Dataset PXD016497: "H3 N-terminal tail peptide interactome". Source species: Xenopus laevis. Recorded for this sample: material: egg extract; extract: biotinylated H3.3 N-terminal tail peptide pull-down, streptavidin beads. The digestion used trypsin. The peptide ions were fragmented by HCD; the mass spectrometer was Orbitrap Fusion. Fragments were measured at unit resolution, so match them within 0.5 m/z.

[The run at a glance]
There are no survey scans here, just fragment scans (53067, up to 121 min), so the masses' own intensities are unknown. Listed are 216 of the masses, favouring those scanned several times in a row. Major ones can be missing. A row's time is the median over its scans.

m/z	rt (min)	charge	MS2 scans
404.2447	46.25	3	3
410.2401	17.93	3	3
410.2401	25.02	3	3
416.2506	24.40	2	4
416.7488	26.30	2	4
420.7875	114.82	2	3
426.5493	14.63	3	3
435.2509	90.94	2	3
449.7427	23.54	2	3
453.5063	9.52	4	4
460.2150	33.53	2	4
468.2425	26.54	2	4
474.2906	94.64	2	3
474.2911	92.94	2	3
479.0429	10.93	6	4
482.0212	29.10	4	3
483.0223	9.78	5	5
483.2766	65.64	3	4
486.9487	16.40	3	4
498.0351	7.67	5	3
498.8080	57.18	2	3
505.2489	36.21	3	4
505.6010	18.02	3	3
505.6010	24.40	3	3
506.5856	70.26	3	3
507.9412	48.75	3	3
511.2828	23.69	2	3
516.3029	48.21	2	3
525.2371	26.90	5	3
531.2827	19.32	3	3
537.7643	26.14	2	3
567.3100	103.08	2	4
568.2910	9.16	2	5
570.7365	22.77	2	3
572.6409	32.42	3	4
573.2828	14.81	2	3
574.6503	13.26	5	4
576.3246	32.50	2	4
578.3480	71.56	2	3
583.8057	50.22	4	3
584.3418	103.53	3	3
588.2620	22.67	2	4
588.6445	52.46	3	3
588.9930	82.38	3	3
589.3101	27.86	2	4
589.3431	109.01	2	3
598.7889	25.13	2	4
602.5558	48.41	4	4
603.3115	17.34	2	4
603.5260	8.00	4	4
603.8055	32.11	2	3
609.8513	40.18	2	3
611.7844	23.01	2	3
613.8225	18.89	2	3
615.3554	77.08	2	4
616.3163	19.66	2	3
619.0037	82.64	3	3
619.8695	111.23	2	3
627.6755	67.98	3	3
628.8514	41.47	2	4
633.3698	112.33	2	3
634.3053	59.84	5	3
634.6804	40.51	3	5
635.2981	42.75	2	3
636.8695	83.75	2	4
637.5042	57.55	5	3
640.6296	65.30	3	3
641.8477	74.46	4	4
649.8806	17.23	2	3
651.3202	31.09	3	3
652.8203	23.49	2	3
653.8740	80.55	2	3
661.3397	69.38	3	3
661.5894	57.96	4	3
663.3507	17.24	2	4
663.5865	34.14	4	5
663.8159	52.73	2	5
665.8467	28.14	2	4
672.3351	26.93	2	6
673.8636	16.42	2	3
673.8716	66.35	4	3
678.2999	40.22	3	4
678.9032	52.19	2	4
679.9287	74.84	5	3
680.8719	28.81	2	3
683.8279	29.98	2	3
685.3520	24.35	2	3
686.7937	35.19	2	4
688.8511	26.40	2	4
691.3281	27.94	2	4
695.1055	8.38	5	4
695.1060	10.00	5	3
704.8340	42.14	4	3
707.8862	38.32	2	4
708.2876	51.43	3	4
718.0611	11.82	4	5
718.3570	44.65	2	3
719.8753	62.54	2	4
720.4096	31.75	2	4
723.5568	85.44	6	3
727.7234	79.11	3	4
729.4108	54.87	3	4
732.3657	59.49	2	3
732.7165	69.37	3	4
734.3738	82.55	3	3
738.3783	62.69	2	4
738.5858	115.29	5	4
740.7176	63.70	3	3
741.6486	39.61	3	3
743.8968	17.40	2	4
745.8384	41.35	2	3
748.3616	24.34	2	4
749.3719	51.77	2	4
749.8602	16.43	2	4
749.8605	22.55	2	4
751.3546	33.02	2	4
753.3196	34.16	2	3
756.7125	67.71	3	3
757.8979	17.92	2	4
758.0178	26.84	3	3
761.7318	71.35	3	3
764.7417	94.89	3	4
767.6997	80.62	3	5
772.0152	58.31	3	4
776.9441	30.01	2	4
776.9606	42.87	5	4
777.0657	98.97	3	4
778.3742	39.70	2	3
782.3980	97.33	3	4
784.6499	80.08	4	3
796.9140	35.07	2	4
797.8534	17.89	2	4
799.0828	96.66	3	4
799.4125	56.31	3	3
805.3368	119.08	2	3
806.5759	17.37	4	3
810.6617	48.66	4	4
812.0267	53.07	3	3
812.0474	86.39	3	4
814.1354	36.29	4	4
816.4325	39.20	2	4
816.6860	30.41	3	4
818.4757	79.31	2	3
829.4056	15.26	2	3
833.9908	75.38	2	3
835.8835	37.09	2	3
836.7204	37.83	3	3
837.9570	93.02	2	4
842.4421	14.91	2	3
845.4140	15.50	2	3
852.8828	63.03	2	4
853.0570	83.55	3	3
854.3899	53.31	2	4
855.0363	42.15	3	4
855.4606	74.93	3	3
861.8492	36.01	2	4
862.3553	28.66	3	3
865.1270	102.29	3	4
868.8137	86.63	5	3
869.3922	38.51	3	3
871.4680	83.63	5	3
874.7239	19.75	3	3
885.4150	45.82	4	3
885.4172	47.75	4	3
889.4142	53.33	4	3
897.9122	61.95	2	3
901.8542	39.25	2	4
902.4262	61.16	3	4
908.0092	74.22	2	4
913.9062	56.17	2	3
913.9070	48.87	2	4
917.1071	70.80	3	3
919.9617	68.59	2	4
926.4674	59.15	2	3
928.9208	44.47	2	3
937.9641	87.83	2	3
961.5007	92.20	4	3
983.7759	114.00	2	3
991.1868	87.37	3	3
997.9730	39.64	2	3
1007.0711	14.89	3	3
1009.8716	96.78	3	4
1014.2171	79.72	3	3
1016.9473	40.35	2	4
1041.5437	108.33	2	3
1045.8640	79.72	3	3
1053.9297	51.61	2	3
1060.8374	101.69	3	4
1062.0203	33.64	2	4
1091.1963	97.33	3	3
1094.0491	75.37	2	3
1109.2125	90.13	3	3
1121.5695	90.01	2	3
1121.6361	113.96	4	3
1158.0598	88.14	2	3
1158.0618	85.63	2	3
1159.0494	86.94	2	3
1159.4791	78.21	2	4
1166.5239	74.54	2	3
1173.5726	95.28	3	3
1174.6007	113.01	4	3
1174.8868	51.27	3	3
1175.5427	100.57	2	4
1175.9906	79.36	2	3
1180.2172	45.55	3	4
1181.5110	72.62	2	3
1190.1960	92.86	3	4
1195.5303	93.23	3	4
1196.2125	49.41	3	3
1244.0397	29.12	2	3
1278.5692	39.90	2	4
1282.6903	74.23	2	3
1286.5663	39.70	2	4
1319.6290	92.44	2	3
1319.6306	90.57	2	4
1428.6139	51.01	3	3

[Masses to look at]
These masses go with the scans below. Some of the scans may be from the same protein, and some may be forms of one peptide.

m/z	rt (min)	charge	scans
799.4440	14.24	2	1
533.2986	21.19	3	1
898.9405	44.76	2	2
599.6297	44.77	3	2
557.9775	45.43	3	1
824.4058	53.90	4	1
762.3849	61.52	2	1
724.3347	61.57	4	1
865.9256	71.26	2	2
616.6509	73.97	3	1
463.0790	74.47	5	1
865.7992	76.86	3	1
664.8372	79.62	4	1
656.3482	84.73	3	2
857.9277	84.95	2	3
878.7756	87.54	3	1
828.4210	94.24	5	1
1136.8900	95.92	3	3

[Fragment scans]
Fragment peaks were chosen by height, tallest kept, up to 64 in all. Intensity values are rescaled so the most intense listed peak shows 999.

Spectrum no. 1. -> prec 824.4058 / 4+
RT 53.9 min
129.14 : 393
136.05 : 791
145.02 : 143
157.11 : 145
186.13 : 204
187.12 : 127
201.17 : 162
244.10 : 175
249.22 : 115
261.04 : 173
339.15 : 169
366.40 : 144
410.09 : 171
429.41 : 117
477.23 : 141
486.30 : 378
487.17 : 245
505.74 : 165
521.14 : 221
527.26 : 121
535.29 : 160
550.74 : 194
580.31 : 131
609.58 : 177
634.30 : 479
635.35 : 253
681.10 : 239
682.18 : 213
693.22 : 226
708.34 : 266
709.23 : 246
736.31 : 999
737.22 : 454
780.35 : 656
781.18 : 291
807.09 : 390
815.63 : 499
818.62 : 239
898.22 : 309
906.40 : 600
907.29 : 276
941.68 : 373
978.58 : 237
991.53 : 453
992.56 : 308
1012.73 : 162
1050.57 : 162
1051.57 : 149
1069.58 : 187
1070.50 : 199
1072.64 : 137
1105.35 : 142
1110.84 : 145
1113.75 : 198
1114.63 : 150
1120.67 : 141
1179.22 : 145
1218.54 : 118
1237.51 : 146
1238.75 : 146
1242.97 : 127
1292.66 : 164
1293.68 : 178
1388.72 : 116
Ions assigned: {"a1 or y1-H2O": 129.14, "imm. Y": 136.05, "y2-NH3": 201.17, "b4 2+": 261.04, "y5": 486.30, "b4": 521.14, "b9 2+": 535.29, "b5": 634.30, "b5 13C": 635.35, "b15-H2O 2+ or y15-H2O 2+": 815.63, "y16 2+": 898.22, "b8": 906.40, "b8 13C": 907.29, "y17 2+": 941.68, "y19 2+": 1012.73, "y10": 1050.57, "b9": 1069.58, "y20 2+": 1070.50, "y21 2+": 1113.75, "y12": 1292.66, "y13-NH3": 1388.72}
Top hit: RNSYISGQYSDAASFQNLNQHLNSLPNGAK (0.90)
Protein: Glucose-6-phosphate 1-dehydrogenase (g6pd.L, A0A8J1LEI1)

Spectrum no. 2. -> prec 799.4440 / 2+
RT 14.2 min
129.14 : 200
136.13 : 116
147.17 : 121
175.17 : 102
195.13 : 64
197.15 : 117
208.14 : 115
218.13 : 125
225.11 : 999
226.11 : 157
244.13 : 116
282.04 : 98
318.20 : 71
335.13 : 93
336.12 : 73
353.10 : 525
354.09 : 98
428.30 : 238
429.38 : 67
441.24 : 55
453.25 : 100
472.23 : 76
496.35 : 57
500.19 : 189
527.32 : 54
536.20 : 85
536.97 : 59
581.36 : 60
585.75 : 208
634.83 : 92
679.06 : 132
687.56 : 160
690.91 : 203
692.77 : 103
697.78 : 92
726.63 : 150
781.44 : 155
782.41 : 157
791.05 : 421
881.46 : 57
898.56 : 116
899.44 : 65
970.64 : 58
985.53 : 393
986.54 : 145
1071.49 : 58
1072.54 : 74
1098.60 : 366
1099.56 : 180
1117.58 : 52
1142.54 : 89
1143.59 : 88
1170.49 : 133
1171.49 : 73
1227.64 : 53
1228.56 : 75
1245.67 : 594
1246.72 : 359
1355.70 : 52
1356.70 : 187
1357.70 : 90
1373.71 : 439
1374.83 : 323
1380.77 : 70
Ions assigned: {"y1-H2O": 129.14, "y1": 147.17, "a2": 197.15, "y2": 218.13, "b2": 225.11, "b3-H2O": 335.13, "b3": 353.10, "b3 13C": 354.09, "y4": 428.30, "y4 13C": 429.38, "a4": 472.23, "b4": 500.19, "y5": 527.32, "b9 2+": 536.20, "b10 2+": 585.75, "y12 2+": 687.56, "b12 2+": 690.91, "y8-NH3": 881.46, "y8": 898.56, "y8 13C": 899.44, "y9": 985.53, "y9 13C": 986.54, "b9": 1071.49, "y10": 1098.60, "y10 13C": 1099.56, "a10": 1142.54, "b10": 1170.49, "b10 13C": 1171.49, "y11-H2O": 1227.64, "y11-NH3": 1228.56, "y11": 1245.67, "y11 13C": 1246.72, "y12-H2O": 1355.70, "y12-NH3": 1356.70, "y12-NH3 13C": 1357.70, "y12": 1373.71, "y12 13C": 1374.83, "b12": 1380.77}
Top hit: SHQFLSNTRVPIAK (0.99)
Protein: Propionyl-CoA carboxylase alpha chain, mitochondrial (pcca.L, A0A1L8HH71)

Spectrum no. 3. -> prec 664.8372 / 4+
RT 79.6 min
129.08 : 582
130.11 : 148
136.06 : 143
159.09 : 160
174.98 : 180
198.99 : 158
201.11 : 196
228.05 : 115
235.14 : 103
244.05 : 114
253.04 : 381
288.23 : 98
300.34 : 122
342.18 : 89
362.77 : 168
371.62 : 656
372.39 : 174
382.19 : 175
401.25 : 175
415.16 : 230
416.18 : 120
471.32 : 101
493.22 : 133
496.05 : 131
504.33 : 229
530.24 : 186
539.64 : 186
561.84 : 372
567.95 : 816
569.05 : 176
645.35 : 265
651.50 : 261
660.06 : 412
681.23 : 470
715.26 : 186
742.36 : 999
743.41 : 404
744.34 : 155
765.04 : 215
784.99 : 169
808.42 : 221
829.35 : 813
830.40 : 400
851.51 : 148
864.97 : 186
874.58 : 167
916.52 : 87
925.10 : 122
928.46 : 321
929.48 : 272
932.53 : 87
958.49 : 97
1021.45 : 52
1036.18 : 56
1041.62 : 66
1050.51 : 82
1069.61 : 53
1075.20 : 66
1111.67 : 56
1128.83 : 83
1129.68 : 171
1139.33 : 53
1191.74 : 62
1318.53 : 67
Ions assigned: {"imm. W": 159.09, "y1": 174.98, "y3 2+": 201.11, "b2": 253.04, "y2": 288.23, "y6 2+": 371.62, "b3": 382.19, "y3": 401.25, "y7 2+": 415.16, "y15 3+": 567.95, "y5": 645.35, "b10 2+": 651.50, "b5": 681.23, "b11 2+": 715.26, "y6": 742.36, "y6 13C": 743.41, "b12 2+": 765.04, "b13 2+": 808.42, "y7": 829.35, "y7 13C": 830.40, "b14 2+": 864.97, "y8": 928.46, "y18-H2O 2+": 1036.18, "y9": 1041.62, "y10-NH3": 1111.67}
Top hit: HDEWIKFDDDKVSIVSPEDILR (0.99)
Protein: Ubiquitin carboxyl-terminal hydrolase (usp14.S, Q641D7)

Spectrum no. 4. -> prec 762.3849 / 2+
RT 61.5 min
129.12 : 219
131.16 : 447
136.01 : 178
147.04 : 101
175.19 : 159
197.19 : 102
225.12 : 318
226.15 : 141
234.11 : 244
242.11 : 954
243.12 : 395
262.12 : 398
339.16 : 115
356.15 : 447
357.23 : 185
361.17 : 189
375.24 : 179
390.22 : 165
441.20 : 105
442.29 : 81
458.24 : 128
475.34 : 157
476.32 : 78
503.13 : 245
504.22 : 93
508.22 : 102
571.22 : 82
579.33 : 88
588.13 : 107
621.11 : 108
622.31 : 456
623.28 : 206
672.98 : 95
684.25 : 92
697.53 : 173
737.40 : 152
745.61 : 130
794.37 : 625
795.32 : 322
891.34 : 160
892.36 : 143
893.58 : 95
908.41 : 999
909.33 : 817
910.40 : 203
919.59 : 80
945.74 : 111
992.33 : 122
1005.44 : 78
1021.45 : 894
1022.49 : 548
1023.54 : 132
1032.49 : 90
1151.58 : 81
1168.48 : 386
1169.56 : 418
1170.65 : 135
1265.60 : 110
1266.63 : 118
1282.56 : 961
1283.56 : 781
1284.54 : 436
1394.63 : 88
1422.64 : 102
Ions assigned: {"y1": 175.19, "b2-NH3": 225.12, "b2": 242.11, "y2": 262.12, "b3-NH3": 339.16, "b3": 356.15, "y3": 361.17, "b4": 503.13, "b4 13C": 504.22, "y4": 508.22, "y5": 622.31, "y5 13C": 623.28, "y6": 737.40, "y7": 794.37, "y7 13C": 795.32, "y8-NH3": 891.34, "y8": 908.41, "y9": 1021.45, "y9 13C": 1022.49, "y10-NH3": 1151.58, "y10": 1168.48, "y11-NH3": 1265.60, "y11": 1282.56, "y11 13C": 1283.56}
Top hit: LQNFLNGDNFVSR (0.99)
Protein: Receptor expression-enhancing protein (XELAEV_18006221mg, A0A974I403)

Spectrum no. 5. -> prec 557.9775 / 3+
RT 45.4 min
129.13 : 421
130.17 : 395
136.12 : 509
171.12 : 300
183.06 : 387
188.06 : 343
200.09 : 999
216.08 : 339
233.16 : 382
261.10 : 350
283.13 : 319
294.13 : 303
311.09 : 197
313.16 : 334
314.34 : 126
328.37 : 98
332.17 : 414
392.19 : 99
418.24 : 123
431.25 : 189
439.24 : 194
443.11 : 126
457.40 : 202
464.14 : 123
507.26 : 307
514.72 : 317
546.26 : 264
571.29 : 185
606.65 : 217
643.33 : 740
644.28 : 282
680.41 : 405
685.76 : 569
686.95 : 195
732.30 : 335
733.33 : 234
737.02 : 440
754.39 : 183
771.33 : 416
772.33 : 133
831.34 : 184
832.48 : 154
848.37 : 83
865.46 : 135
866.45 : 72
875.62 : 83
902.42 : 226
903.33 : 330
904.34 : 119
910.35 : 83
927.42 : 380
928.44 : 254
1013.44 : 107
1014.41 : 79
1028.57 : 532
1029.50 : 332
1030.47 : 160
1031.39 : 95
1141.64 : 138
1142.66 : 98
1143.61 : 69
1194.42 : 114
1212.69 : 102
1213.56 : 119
Ions assigned: {"y1-H2O": 129.13, "b2-NH3": 183.06, "b2": 200.09, "y3 2+": 216.08, "b3": 313.16, "y3": 431.25, "y8 2+": 464.14, "y9 2+": 514.72, "y4": 546.26, "y10 2+": 571.29, "y11 2+": 606.65, "y5": 643.33, "y12 2+": 680.41, "y13 2+": 737.02, "y6-NH3 or b14-H2O 2+": 754.39, "y6": 771.33, "y6 13C": 772.33, "y8": 927.42, "y8 13C": 928.44, "y9": 1028.57, "y10": 1141.64, "y10 13C": 1142.66, "y11": 1212.69}
Top hit: AQLFALTGVQPDRQK (0.99)
Protein: Ubiquitin carboxyl-terminal hydrolase (usp14.S, Q641D7)

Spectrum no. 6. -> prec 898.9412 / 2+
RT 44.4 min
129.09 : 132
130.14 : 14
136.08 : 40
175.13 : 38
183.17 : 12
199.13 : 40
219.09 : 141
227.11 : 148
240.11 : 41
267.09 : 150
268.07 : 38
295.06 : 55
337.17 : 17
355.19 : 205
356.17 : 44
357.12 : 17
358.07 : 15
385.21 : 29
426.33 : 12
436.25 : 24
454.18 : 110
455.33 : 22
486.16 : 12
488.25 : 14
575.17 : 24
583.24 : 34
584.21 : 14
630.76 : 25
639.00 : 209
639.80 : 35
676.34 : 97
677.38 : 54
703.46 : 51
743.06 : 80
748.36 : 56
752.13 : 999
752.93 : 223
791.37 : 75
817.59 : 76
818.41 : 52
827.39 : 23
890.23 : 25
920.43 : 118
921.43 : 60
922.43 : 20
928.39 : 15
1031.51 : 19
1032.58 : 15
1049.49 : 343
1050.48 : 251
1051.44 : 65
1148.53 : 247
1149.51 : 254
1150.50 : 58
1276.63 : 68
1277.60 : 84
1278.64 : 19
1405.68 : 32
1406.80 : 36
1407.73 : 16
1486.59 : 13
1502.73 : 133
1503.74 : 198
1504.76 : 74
Ions assigned: {"y1": 175.13, "a2": 267.09, "b2": 295.06, "y4": 488.25, "y11 2+": 639.00, "y6": 676.34, "y6 13C": 677.38, "y12 2+": 703.46, "b6": 748.36, "y13 2+": 752.13, "y7": 791.37, "y14 2+": 817.59, "y8": 920.43, "y8 13C": 921.43, "y9": 1049.49, "y9 13C": 1050.48, "y10": 1148.53, "y11": 1276.63, "y12": 1405.68, "y13": 1502.73}
Top hit: YMPEKVEEDTSSILR (0.99)
Protein: Propionyl-CoA carboxylase alpha chain, mitochondrial (pcca.L, A0A1L8HH71)

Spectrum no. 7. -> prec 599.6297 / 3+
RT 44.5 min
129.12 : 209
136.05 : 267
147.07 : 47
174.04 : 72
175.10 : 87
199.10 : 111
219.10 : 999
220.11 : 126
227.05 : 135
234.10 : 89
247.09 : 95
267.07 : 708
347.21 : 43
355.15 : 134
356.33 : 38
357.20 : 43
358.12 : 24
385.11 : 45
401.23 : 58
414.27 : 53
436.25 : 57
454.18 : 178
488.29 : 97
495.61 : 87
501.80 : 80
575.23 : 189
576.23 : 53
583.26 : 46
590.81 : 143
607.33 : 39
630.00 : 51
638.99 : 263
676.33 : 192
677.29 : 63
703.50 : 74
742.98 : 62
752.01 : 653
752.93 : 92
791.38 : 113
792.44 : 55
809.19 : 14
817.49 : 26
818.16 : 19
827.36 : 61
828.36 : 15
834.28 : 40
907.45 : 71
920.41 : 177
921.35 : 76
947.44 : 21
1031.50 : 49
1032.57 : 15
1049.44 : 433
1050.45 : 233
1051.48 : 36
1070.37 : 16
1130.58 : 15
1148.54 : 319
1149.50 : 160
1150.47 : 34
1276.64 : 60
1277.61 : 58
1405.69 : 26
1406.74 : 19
Same neutral mass as scan 6, in a different charge state and at about the same time. The peaks in common include scan 6's y9, y10, y11, y11 2+, y12, y12 2+, y13 2+ and y14 2+.
Ions assigned: {"imm. Y": 136.05, "y1": 175.10, "a2": 267.07, "y3": 401.23, "y4": 488.29, "y13 3+": 501.80, "y5 or y10 2+": 575.23, "y11 2+": 638.99, "y6": 676.33, "y6 13C": 677.29, "y12 2+": 703.50, "y13-H2O 2+": 742.98, "y13 2+": 752.01, "y7": 791.38, "y7 13C": 792.44, "y14 2+": 817.49, "y8": 920.41, "y8 13C": 921.35, "y9-H2O": 1031.50, "y9-H2O 13C": 1032.57, "y9": 1049.44, "y9 13C": 1050.45, "y10": 1148.54, "y10 13C": 1149.50, "y11": 1276.64, "y11 13C": 1277.61, "y12": 1405.69, "y12 13C": 1406.74}
Top hit: YMPEKVEEDTSSILR (0.99)
Protein: Propionyl-CoA carboxylase alpha chain, mitochondrial (pcca.L, A0A1L8HH71)

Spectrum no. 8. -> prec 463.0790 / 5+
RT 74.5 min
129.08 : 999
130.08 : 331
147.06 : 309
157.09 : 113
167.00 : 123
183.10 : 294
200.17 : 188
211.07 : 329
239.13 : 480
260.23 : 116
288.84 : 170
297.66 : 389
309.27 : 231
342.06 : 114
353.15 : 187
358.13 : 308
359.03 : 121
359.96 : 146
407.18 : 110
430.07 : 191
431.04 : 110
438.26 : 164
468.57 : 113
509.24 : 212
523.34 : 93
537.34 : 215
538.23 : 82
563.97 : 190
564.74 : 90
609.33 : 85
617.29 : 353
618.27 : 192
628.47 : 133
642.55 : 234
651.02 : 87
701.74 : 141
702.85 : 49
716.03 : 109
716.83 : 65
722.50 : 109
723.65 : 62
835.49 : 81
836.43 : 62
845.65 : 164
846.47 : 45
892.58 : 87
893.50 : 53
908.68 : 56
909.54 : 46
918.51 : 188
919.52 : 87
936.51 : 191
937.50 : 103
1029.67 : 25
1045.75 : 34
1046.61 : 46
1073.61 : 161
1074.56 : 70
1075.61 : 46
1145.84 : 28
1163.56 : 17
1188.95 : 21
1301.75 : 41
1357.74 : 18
Ions assigned: {"a2 or y1-H2O": 129.08, "y1": 147.06, "b2": 157.09, "y2": 260.23, "y5 2+": 309.27, "y3": 407.18, "b5": 509.24, "y5": 617.29, "b19 3+": 722.50, "y14 2+": 845.65}
Top hit: GVTHNIPLLREIITHPLFIK (0.90)
Protein: Propionyl-CoA carboxylase alpha chain, mitochondrial (pcca.L, A0A1L8HH71)

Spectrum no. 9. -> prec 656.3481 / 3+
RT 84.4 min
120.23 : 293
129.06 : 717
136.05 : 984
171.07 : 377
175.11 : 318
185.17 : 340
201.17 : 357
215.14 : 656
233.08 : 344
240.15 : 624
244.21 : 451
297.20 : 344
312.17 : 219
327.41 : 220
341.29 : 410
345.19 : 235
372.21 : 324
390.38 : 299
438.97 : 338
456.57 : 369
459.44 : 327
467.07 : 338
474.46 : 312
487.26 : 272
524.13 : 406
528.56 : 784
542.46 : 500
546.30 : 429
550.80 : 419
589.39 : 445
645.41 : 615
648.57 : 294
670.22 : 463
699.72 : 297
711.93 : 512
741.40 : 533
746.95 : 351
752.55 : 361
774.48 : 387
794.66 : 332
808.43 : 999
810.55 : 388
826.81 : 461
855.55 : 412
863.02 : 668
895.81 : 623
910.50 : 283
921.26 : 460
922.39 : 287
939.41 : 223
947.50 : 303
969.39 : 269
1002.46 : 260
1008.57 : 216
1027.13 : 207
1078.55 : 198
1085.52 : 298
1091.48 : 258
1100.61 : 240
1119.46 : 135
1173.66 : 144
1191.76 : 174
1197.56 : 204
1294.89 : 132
Ions assigned: {"imm. F": 120.23, "imm. Y": 136.05, "y1": 175.11, "b9 2+": 438.97, "b10 2+": 474.46, "b11 2+": 524.13, "y4": 546.30, "y5": 645.41, "y6": 808.43, "y15 2+": 855.55, "y7": 921.26, "y7 13C": 922.39, "b10": 947.50, "y8-H2O": 1002.46, "y9": 1091.48}
Top hit: GSLTPTFATAVLYVQNER (0.99)
Protein: Glucose-6-phosphate 1-dehydrogenase (g6pd.L, A0A8J1LEI1)

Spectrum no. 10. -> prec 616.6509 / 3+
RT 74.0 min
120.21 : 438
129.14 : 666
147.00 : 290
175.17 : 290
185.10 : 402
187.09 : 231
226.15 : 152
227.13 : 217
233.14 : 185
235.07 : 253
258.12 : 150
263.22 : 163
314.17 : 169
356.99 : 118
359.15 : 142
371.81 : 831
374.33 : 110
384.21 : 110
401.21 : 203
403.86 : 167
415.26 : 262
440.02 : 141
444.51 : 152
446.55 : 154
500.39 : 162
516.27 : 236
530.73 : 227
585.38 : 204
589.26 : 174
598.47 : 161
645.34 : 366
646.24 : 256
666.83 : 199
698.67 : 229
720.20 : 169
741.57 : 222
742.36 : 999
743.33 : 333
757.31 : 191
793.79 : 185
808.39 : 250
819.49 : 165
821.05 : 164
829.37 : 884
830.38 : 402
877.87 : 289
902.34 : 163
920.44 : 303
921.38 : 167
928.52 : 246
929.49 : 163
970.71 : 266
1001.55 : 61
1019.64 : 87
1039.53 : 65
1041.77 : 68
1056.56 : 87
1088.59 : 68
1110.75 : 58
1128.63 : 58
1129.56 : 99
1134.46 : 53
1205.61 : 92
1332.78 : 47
Against scan 3, the neutral mass is about 808.39 Da lighter. The peaks in common include that scan's y3, y5, y6, y6 2+, y7, y7 2+, y8 and y9.
Ions assigned: {"imm. F": 120.21, "y1": 175.17, "a2": 235.07, "b2": 263.22, "y6 2+": 371.81, "y3-NH3": 384.21, "y3": 401.21, "y7 2+": 415.26, "y4": 516.27, "y5": 645.34, "b12 2+": 666.83, "b6": 720.20, "y6": 742.36, "y6 13C": 743.33, "y14 2+": 793.79, "y7": 829.37, "y7 13C": 830.38, "b8": 920.44, "b8 13C": 921.38, "y8": 928.52, "y8 13C": 929.49, "b9-H2O": 1001.55, "b9": 1019.64, "y9": 1041.77, "b10-H2O": 1088.59, "y10-H2O": 1110.75, "y10": 1128.63, "b12": 1332.78}
Top hit: FDDDKVSIVSPEDILR (0.99)
Protein: Ubiquitin carboxyl-terminal hydrolase (usp14.S, Q641D7)

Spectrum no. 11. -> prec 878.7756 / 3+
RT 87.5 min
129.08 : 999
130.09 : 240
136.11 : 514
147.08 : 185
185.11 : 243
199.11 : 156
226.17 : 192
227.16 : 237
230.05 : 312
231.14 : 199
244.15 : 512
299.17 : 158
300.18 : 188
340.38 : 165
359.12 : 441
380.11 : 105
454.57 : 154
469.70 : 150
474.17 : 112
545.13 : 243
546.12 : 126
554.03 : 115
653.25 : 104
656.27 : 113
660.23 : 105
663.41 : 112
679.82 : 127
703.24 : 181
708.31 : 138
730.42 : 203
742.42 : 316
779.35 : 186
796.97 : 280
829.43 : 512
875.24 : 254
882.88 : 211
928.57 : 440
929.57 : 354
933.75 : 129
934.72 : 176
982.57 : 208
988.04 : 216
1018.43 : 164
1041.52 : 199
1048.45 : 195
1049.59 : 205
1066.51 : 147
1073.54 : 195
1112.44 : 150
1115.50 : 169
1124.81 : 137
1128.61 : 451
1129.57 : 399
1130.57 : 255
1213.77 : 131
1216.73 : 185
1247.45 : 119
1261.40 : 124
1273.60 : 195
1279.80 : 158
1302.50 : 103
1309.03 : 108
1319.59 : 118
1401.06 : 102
Ions assigned: {"b2": 230.05, "b3": 359.12, "b11 3+": 469.70, "b4": 545.13, "y6": 742.42, "b13 2+": 796.97, "y7": 829.43, "y8": 928.57, "y9": 1041.52, "b8": 1048.45, "y10": 1128.61, "y10 13C": 1129.57, "b10-NH3": 1261.40}
Top hit: NDEWIKFDDDKVSIVSPEDILR isolated at M+1 (0.99)
Protein: a variant or close relative of Ubiquitin carboxyl-terminal hydrolase (usp14.S, Q641D7)

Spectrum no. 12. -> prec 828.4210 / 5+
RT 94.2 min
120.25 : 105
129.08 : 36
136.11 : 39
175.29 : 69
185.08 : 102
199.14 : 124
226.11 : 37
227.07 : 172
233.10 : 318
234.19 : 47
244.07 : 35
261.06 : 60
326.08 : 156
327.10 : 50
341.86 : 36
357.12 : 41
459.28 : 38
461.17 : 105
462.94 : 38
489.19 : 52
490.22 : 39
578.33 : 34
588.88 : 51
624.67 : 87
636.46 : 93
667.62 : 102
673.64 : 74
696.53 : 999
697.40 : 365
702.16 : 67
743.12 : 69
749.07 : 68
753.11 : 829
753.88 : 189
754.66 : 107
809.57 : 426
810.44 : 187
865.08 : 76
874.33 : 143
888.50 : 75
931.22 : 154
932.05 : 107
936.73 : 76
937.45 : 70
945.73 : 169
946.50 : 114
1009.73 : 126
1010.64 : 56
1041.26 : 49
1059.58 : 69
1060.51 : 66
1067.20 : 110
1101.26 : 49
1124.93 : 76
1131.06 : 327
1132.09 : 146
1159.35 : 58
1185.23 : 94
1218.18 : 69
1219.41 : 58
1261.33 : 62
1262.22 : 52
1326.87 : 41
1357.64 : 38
Ions assigned: {"imm. Y": 136.11, "y1": 175.29, "a2": 233.10, "b2": 261.06, "y3": 459.28, "y10 2+": 588.88, "y11 2+": 624.67, "y13 2+": 696.53, "y14 2+": 753.11, "y15 2+": 809.57, "y16 2+": 874.33, "y7-NH3": 888.50, "y17 2+": 931.22, "y19 2+": 1059.58, "y32 3+": 1185.23, "y33 3+": 1218.18}
Top hit: FLPEVYPDGFKGHTLSCEEQNELIGSAASIYVALQRR (0.99)
Protein: Propionyl-CoA carboxylase alpha chain, mitochondrial (pcca.L, A0A1L8HH71)

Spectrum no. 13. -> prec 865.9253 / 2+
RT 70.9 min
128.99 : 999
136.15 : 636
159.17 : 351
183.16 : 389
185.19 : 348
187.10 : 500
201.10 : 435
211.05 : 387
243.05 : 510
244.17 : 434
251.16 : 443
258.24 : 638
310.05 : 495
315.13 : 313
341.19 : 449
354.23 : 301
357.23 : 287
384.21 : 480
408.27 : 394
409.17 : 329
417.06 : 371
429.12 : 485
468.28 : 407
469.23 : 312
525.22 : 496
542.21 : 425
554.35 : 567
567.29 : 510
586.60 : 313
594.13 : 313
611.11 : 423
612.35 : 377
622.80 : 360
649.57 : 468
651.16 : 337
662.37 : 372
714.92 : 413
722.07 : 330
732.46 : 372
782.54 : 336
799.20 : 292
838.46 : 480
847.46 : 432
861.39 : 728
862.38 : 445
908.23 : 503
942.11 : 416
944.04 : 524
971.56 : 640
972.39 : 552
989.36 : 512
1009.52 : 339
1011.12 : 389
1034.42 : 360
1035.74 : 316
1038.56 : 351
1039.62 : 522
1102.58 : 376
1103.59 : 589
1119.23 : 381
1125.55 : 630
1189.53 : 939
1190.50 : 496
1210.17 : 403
Ions assigned: {"imm. Y": 136.15, "b2": 187.10, "y2": 310.05, "b4": 315.13, "b5": 429.12, "b6-NH3": 525.22, "b6": 542.21, "y5": 567.29, "y15-H2O 2+": 799.20, "y7": 861.39, "y7 13C": 862.38, "y8": 989.36, "y9": 1102.58, "y10": 1189.53, "y10 13C": 1190.50}
Top hit: DAAGNLSIQFM[+15.9949]GTVYK (0.99)
Protein: Propionyl-CoA carboxylase alpha chain, mitochondrial (pcca.L, A0A1L8HH71)

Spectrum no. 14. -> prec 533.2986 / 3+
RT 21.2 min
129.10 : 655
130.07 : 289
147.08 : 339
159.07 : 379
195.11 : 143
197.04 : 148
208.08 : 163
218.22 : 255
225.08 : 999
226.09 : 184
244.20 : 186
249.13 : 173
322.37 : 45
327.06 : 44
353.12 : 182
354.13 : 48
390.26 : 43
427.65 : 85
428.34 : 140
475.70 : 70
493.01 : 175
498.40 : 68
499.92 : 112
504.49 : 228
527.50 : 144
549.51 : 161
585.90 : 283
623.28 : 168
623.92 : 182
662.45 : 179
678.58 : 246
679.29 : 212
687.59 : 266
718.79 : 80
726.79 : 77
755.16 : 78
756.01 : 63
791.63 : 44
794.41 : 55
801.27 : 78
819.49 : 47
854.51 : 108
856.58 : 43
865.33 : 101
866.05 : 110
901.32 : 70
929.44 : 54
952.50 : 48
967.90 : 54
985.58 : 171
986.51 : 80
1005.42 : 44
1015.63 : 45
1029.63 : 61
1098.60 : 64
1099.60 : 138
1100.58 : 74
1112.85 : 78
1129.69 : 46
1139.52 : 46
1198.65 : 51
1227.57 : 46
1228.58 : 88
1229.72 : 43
Same neutral mass as scan 2, in a different charge state, but 7 min later. The peaks in common include scan 2's b3, b10 2+, y1, y2, y4, y9, y10 and y12 2+.
Ions assigned: {"y1-H2O": 129.10, "y1": 147.08, "a2": 197.04, "b2-NH3": 208.08, "y2": 218.22, "b2": 225.08, "b3": 353.12, "b3 13C": 354.13, "y4": 428.34, "y13 3+": 504.49, "b10 2+": 585.90, "y11 2+": 623.28, "y12-H2O 2+": 678.58, "y12 2+": 687.59, "y9": 985.58, "y9 13C": 986.51, "y10": 1098.60}
Top hit: SHQFLSNTRVPIAK (0.99)
Protein: Propionyl-CoA carboxylase alpha chain, mitochondrial (pcca.L, A0A1L8HH71)

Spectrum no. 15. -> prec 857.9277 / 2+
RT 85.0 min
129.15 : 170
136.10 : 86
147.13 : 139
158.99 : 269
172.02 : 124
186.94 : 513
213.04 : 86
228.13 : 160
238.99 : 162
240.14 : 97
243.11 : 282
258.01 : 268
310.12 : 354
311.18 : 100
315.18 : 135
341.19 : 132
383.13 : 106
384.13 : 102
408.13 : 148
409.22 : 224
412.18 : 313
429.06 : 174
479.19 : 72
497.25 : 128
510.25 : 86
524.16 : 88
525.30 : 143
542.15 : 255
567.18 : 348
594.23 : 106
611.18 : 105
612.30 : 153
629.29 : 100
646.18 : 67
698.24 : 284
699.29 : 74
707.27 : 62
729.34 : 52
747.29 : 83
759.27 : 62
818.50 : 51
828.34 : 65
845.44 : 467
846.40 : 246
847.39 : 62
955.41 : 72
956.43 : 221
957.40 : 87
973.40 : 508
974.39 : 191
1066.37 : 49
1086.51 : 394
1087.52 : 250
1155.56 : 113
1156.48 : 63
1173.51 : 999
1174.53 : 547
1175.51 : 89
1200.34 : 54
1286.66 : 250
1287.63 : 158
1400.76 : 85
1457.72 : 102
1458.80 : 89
Compared with scan 13, the neutral mass is about 16.00 Da lighter. The peaks in common include scan 13's b2, b4, b5, b6, y2 and y5. Moved by the same mass: scan 13's y7 to 845.44, y8 to 973.40, y9 to 1086.51, y10 to 1173.51.
Ions assigned: {"imm. Y": 136.10, "y1": 147.13, "a2": 158.99, "b2": 186.94, "b3": 258.01, "y2": 310.12, "b4": 315.18, "y3": 409.22, "b5-NH3": 412.18, "b5": 429.06, "y4": 510.25, "b6-H2O": 524.16, "b6-NH3": 525.30, "b6": 542.15, "y5": 567.18, "b7-H2O": 611.18, "b7-NH3": 612.30, "b7": 629.29, "y6": 698.24, "y6 13C": 699.29, "y13 2+": 729.34, "y7-NH3": 828.34, "y7": 845.44, "y7 13C": 846.40, "y8-H2O": 955.41, "y8-NH3": 956.43, "y8-NH3 13C": 957.40, "y8": 973.40, "y8 13C": 974.39, "y9": 1086.51, "y9 13C": 1087.52, "y10-H2O": 1155.56, "y10": 1173.51, "y10 13C": 1174.53, "y11": 1286.66, "y11 13C": 1287.63, "y12": 1400.76, "y13": 1457.72, "y13 13C": 1458.80}
Top hit: DAAGNLSIQFMGTVYK (0.99)
Protein: Propionyl-CoA carboxylase alpha chain, mitochondrial (pcca.L, A0A1L8HH71)

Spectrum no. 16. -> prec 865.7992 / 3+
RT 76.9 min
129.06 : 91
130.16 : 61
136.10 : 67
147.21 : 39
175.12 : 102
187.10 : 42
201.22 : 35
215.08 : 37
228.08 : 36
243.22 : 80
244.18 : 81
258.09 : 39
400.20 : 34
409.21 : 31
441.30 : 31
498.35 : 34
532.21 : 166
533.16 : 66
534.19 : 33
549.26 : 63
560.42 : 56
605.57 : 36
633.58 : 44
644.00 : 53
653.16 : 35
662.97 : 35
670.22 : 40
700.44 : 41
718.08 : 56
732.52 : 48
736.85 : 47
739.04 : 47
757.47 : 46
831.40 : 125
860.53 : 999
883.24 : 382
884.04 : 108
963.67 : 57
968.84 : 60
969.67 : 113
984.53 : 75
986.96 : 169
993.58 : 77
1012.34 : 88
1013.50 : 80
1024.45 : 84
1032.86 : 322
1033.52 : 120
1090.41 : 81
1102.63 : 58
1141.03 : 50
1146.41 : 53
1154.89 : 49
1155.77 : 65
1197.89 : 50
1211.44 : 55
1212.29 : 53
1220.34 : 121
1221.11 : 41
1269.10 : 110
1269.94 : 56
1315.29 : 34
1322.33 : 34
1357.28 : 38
Ions assigned: {"a1": 129.06, "imm. Y": 136.10, "y1": 175.12, "y3 2+": 201.22, "b3-NH3": 400.20, "y4": 498.35, "b4": 532.21, "b4 13C": 533.16, "y10 2+": 560.42, "b12 2+": 739.04, "b7": 831.40, "y15 2+": 883.24, "y8": 963.67, "y18 2+": 1032.86, "y19 2+ or b9-H2O": 1090.41, "y10-NH3": 1102.63, "y21 2+": 1220.34}
Top hit: RMEDALDNYVIRGVTHNIPLLR (0.90)
Protein: Propionyl-CoA carboxylase alpha chain, mitochondrial (pcca.L, A0A1L8HH71)

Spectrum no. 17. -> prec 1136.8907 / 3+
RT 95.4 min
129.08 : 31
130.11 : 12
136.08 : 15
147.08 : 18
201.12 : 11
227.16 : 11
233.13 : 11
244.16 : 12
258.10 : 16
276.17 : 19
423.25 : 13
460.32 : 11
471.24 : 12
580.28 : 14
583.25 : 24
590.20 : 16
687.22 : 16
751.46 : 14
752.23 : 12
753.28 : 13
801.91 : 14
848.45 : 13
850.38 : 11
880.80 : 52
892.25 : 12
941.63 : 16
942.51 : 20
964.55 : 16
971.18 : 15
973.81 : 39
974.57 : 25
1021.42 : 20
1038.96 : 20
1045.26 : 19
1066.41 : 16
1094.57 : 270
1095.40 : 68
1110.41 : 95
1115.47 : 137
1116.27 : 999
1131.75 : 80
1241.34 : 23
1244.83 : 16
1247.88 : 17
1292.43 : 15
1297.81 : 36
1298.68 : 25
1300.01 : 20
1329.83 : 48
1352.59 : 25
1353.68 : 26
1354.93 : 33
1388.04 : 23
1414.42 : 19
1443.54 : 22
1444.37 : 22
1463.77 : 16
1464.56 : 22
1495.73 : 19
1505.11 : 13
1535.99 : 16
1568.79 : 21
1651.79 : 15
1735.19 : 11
Ions assigned: none
Top hit: no confident match

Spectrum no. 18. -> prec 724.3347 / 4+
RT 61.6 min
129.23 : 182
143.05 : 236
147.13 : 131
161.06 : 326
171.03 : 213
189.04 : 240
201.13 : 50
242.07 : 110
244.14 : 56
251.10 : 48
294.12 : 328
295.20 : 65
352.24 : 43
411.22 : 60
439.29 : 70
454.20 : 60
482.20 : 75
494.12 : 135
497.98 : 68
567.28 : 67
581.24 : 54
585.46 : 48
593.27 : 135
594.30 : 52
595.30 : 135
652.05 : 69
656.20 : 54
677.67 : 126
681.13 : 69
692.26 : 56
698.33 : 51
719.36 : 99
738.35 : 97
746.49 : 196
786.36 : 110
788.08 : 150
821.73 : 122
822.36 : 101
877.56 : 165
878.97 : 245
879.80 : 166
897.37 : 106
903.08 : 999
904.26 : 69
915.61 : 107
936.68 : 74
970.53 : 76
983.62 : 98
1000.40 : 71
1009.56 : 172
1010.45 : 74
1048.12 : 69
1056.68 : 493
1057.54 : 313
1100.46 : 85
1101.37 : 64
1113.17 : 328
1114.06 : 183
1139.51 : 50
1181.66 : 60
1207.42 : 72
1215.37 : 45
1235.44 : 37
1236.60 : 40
Ions assigned: {"y1": 147.13, "a2": 161.06, "b2-H2O": 171.03, "b2": 189.04, "b3-H2O": 242.07, "y2": 294.12, "y7 2+": 439.29, "y4": 494.12, "y5": 593.27, "y5 13C": 594.30, "y12 2+": 746.49, "y20 3+": 788.08, "y21 3+": 821.73, "b9-H2O": 822.36, "y14 2+": 877.56, "b10": 897.37, "b17 2+": 903.08, "b19-H2O 2+": 1000.40, "b19 2+": 1009.56, "y18 2+": 1056.68, "y19 2+": 1113.17, "y20 2+": 1181.66, "b23 2+": 1236.60}
Top hit: STAGDTHLGGEDFDNRMVNHFVAEFK (0.99)
Protein: Heat shock 70 kDa protein (hspa8.L, Q7ZTK6)

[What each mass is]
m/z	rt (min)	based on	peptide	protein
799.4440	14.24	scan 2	SHQFLSNTRVPIAK	pcca.L
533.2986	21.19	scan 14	SHQFLSNTRVPIAK	pcca.L
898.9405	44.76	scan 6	YMPEKVEEDTSSILR	pcca.L
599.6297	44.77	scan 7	YMPEKVEEDTSSILR	pcca.L
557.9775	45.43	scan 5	AQLFALTGVQPDRQK	usp14.S
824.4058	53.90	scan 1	RNSYISGQYSDAASFQNLNQHLNSLPNGAK	g6pd.L
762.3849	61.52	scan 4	LQNFLNGDNFVSR	Receptor expression-enhancing protein (A0A974I403)
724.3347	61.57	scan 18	STAGDTHLGGEDFDNRMVNHFVAEFK	hspa8.L
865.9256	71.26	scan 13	DAAGNLSIQFM[+15.9949]GTVYK	pcca.L
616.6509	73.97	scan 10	FDDDKVSIVSPEDILR	usp14.S
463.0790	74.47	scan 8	GVTHNIPLLREIITHPLFIK	pcca.L
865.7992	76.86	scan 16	RMEDALDNYVIRGVTHNIPLLR	pcca.L
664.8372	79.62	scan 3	HDEWIKFDDDKVSIVSPEDILR	usp14.S
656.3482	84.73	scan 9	GSLTPTFATAVLYVQNER	g6pd.L
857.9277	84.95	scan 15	DAAGNLSIQFMGTVYK	pcca.L
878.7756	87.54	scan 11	NDEWIKFDDDKVSIVSPEDILR isolated at M+1	a variant or close relative of usp14.S
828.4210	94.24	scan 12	FLPEVYPDGFKGHTLSCEEQNELIGSAASIYVALQRR	pcca.L
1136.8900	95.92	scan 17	unassigned	-

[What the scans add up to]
- Scans 1 and 9: 2 peptides of Glucose-6-phosphate 1-dehydrogenase (g6pd.L, A0A8J1LEI1). These scans cover residues 117-146 and 344-361 of its 528 residues.
- Scans 2, 6, 7, 8, 12, 13, 14, 15 and 16: 6 peptides of Propionyl-CoA carboxylase alpha chain, mitochondrial (pcca.L, A0A1L8HH71). These scans cover residues 461-492, 499-549, 616-631 and 645-659 of its 724 residues.
- Scans 3, 5, 10 and 11: 4 peptides of Ubiquitin carboxyl-terminal hydrolase (usp14.S, Q641D7) or of its close relatives.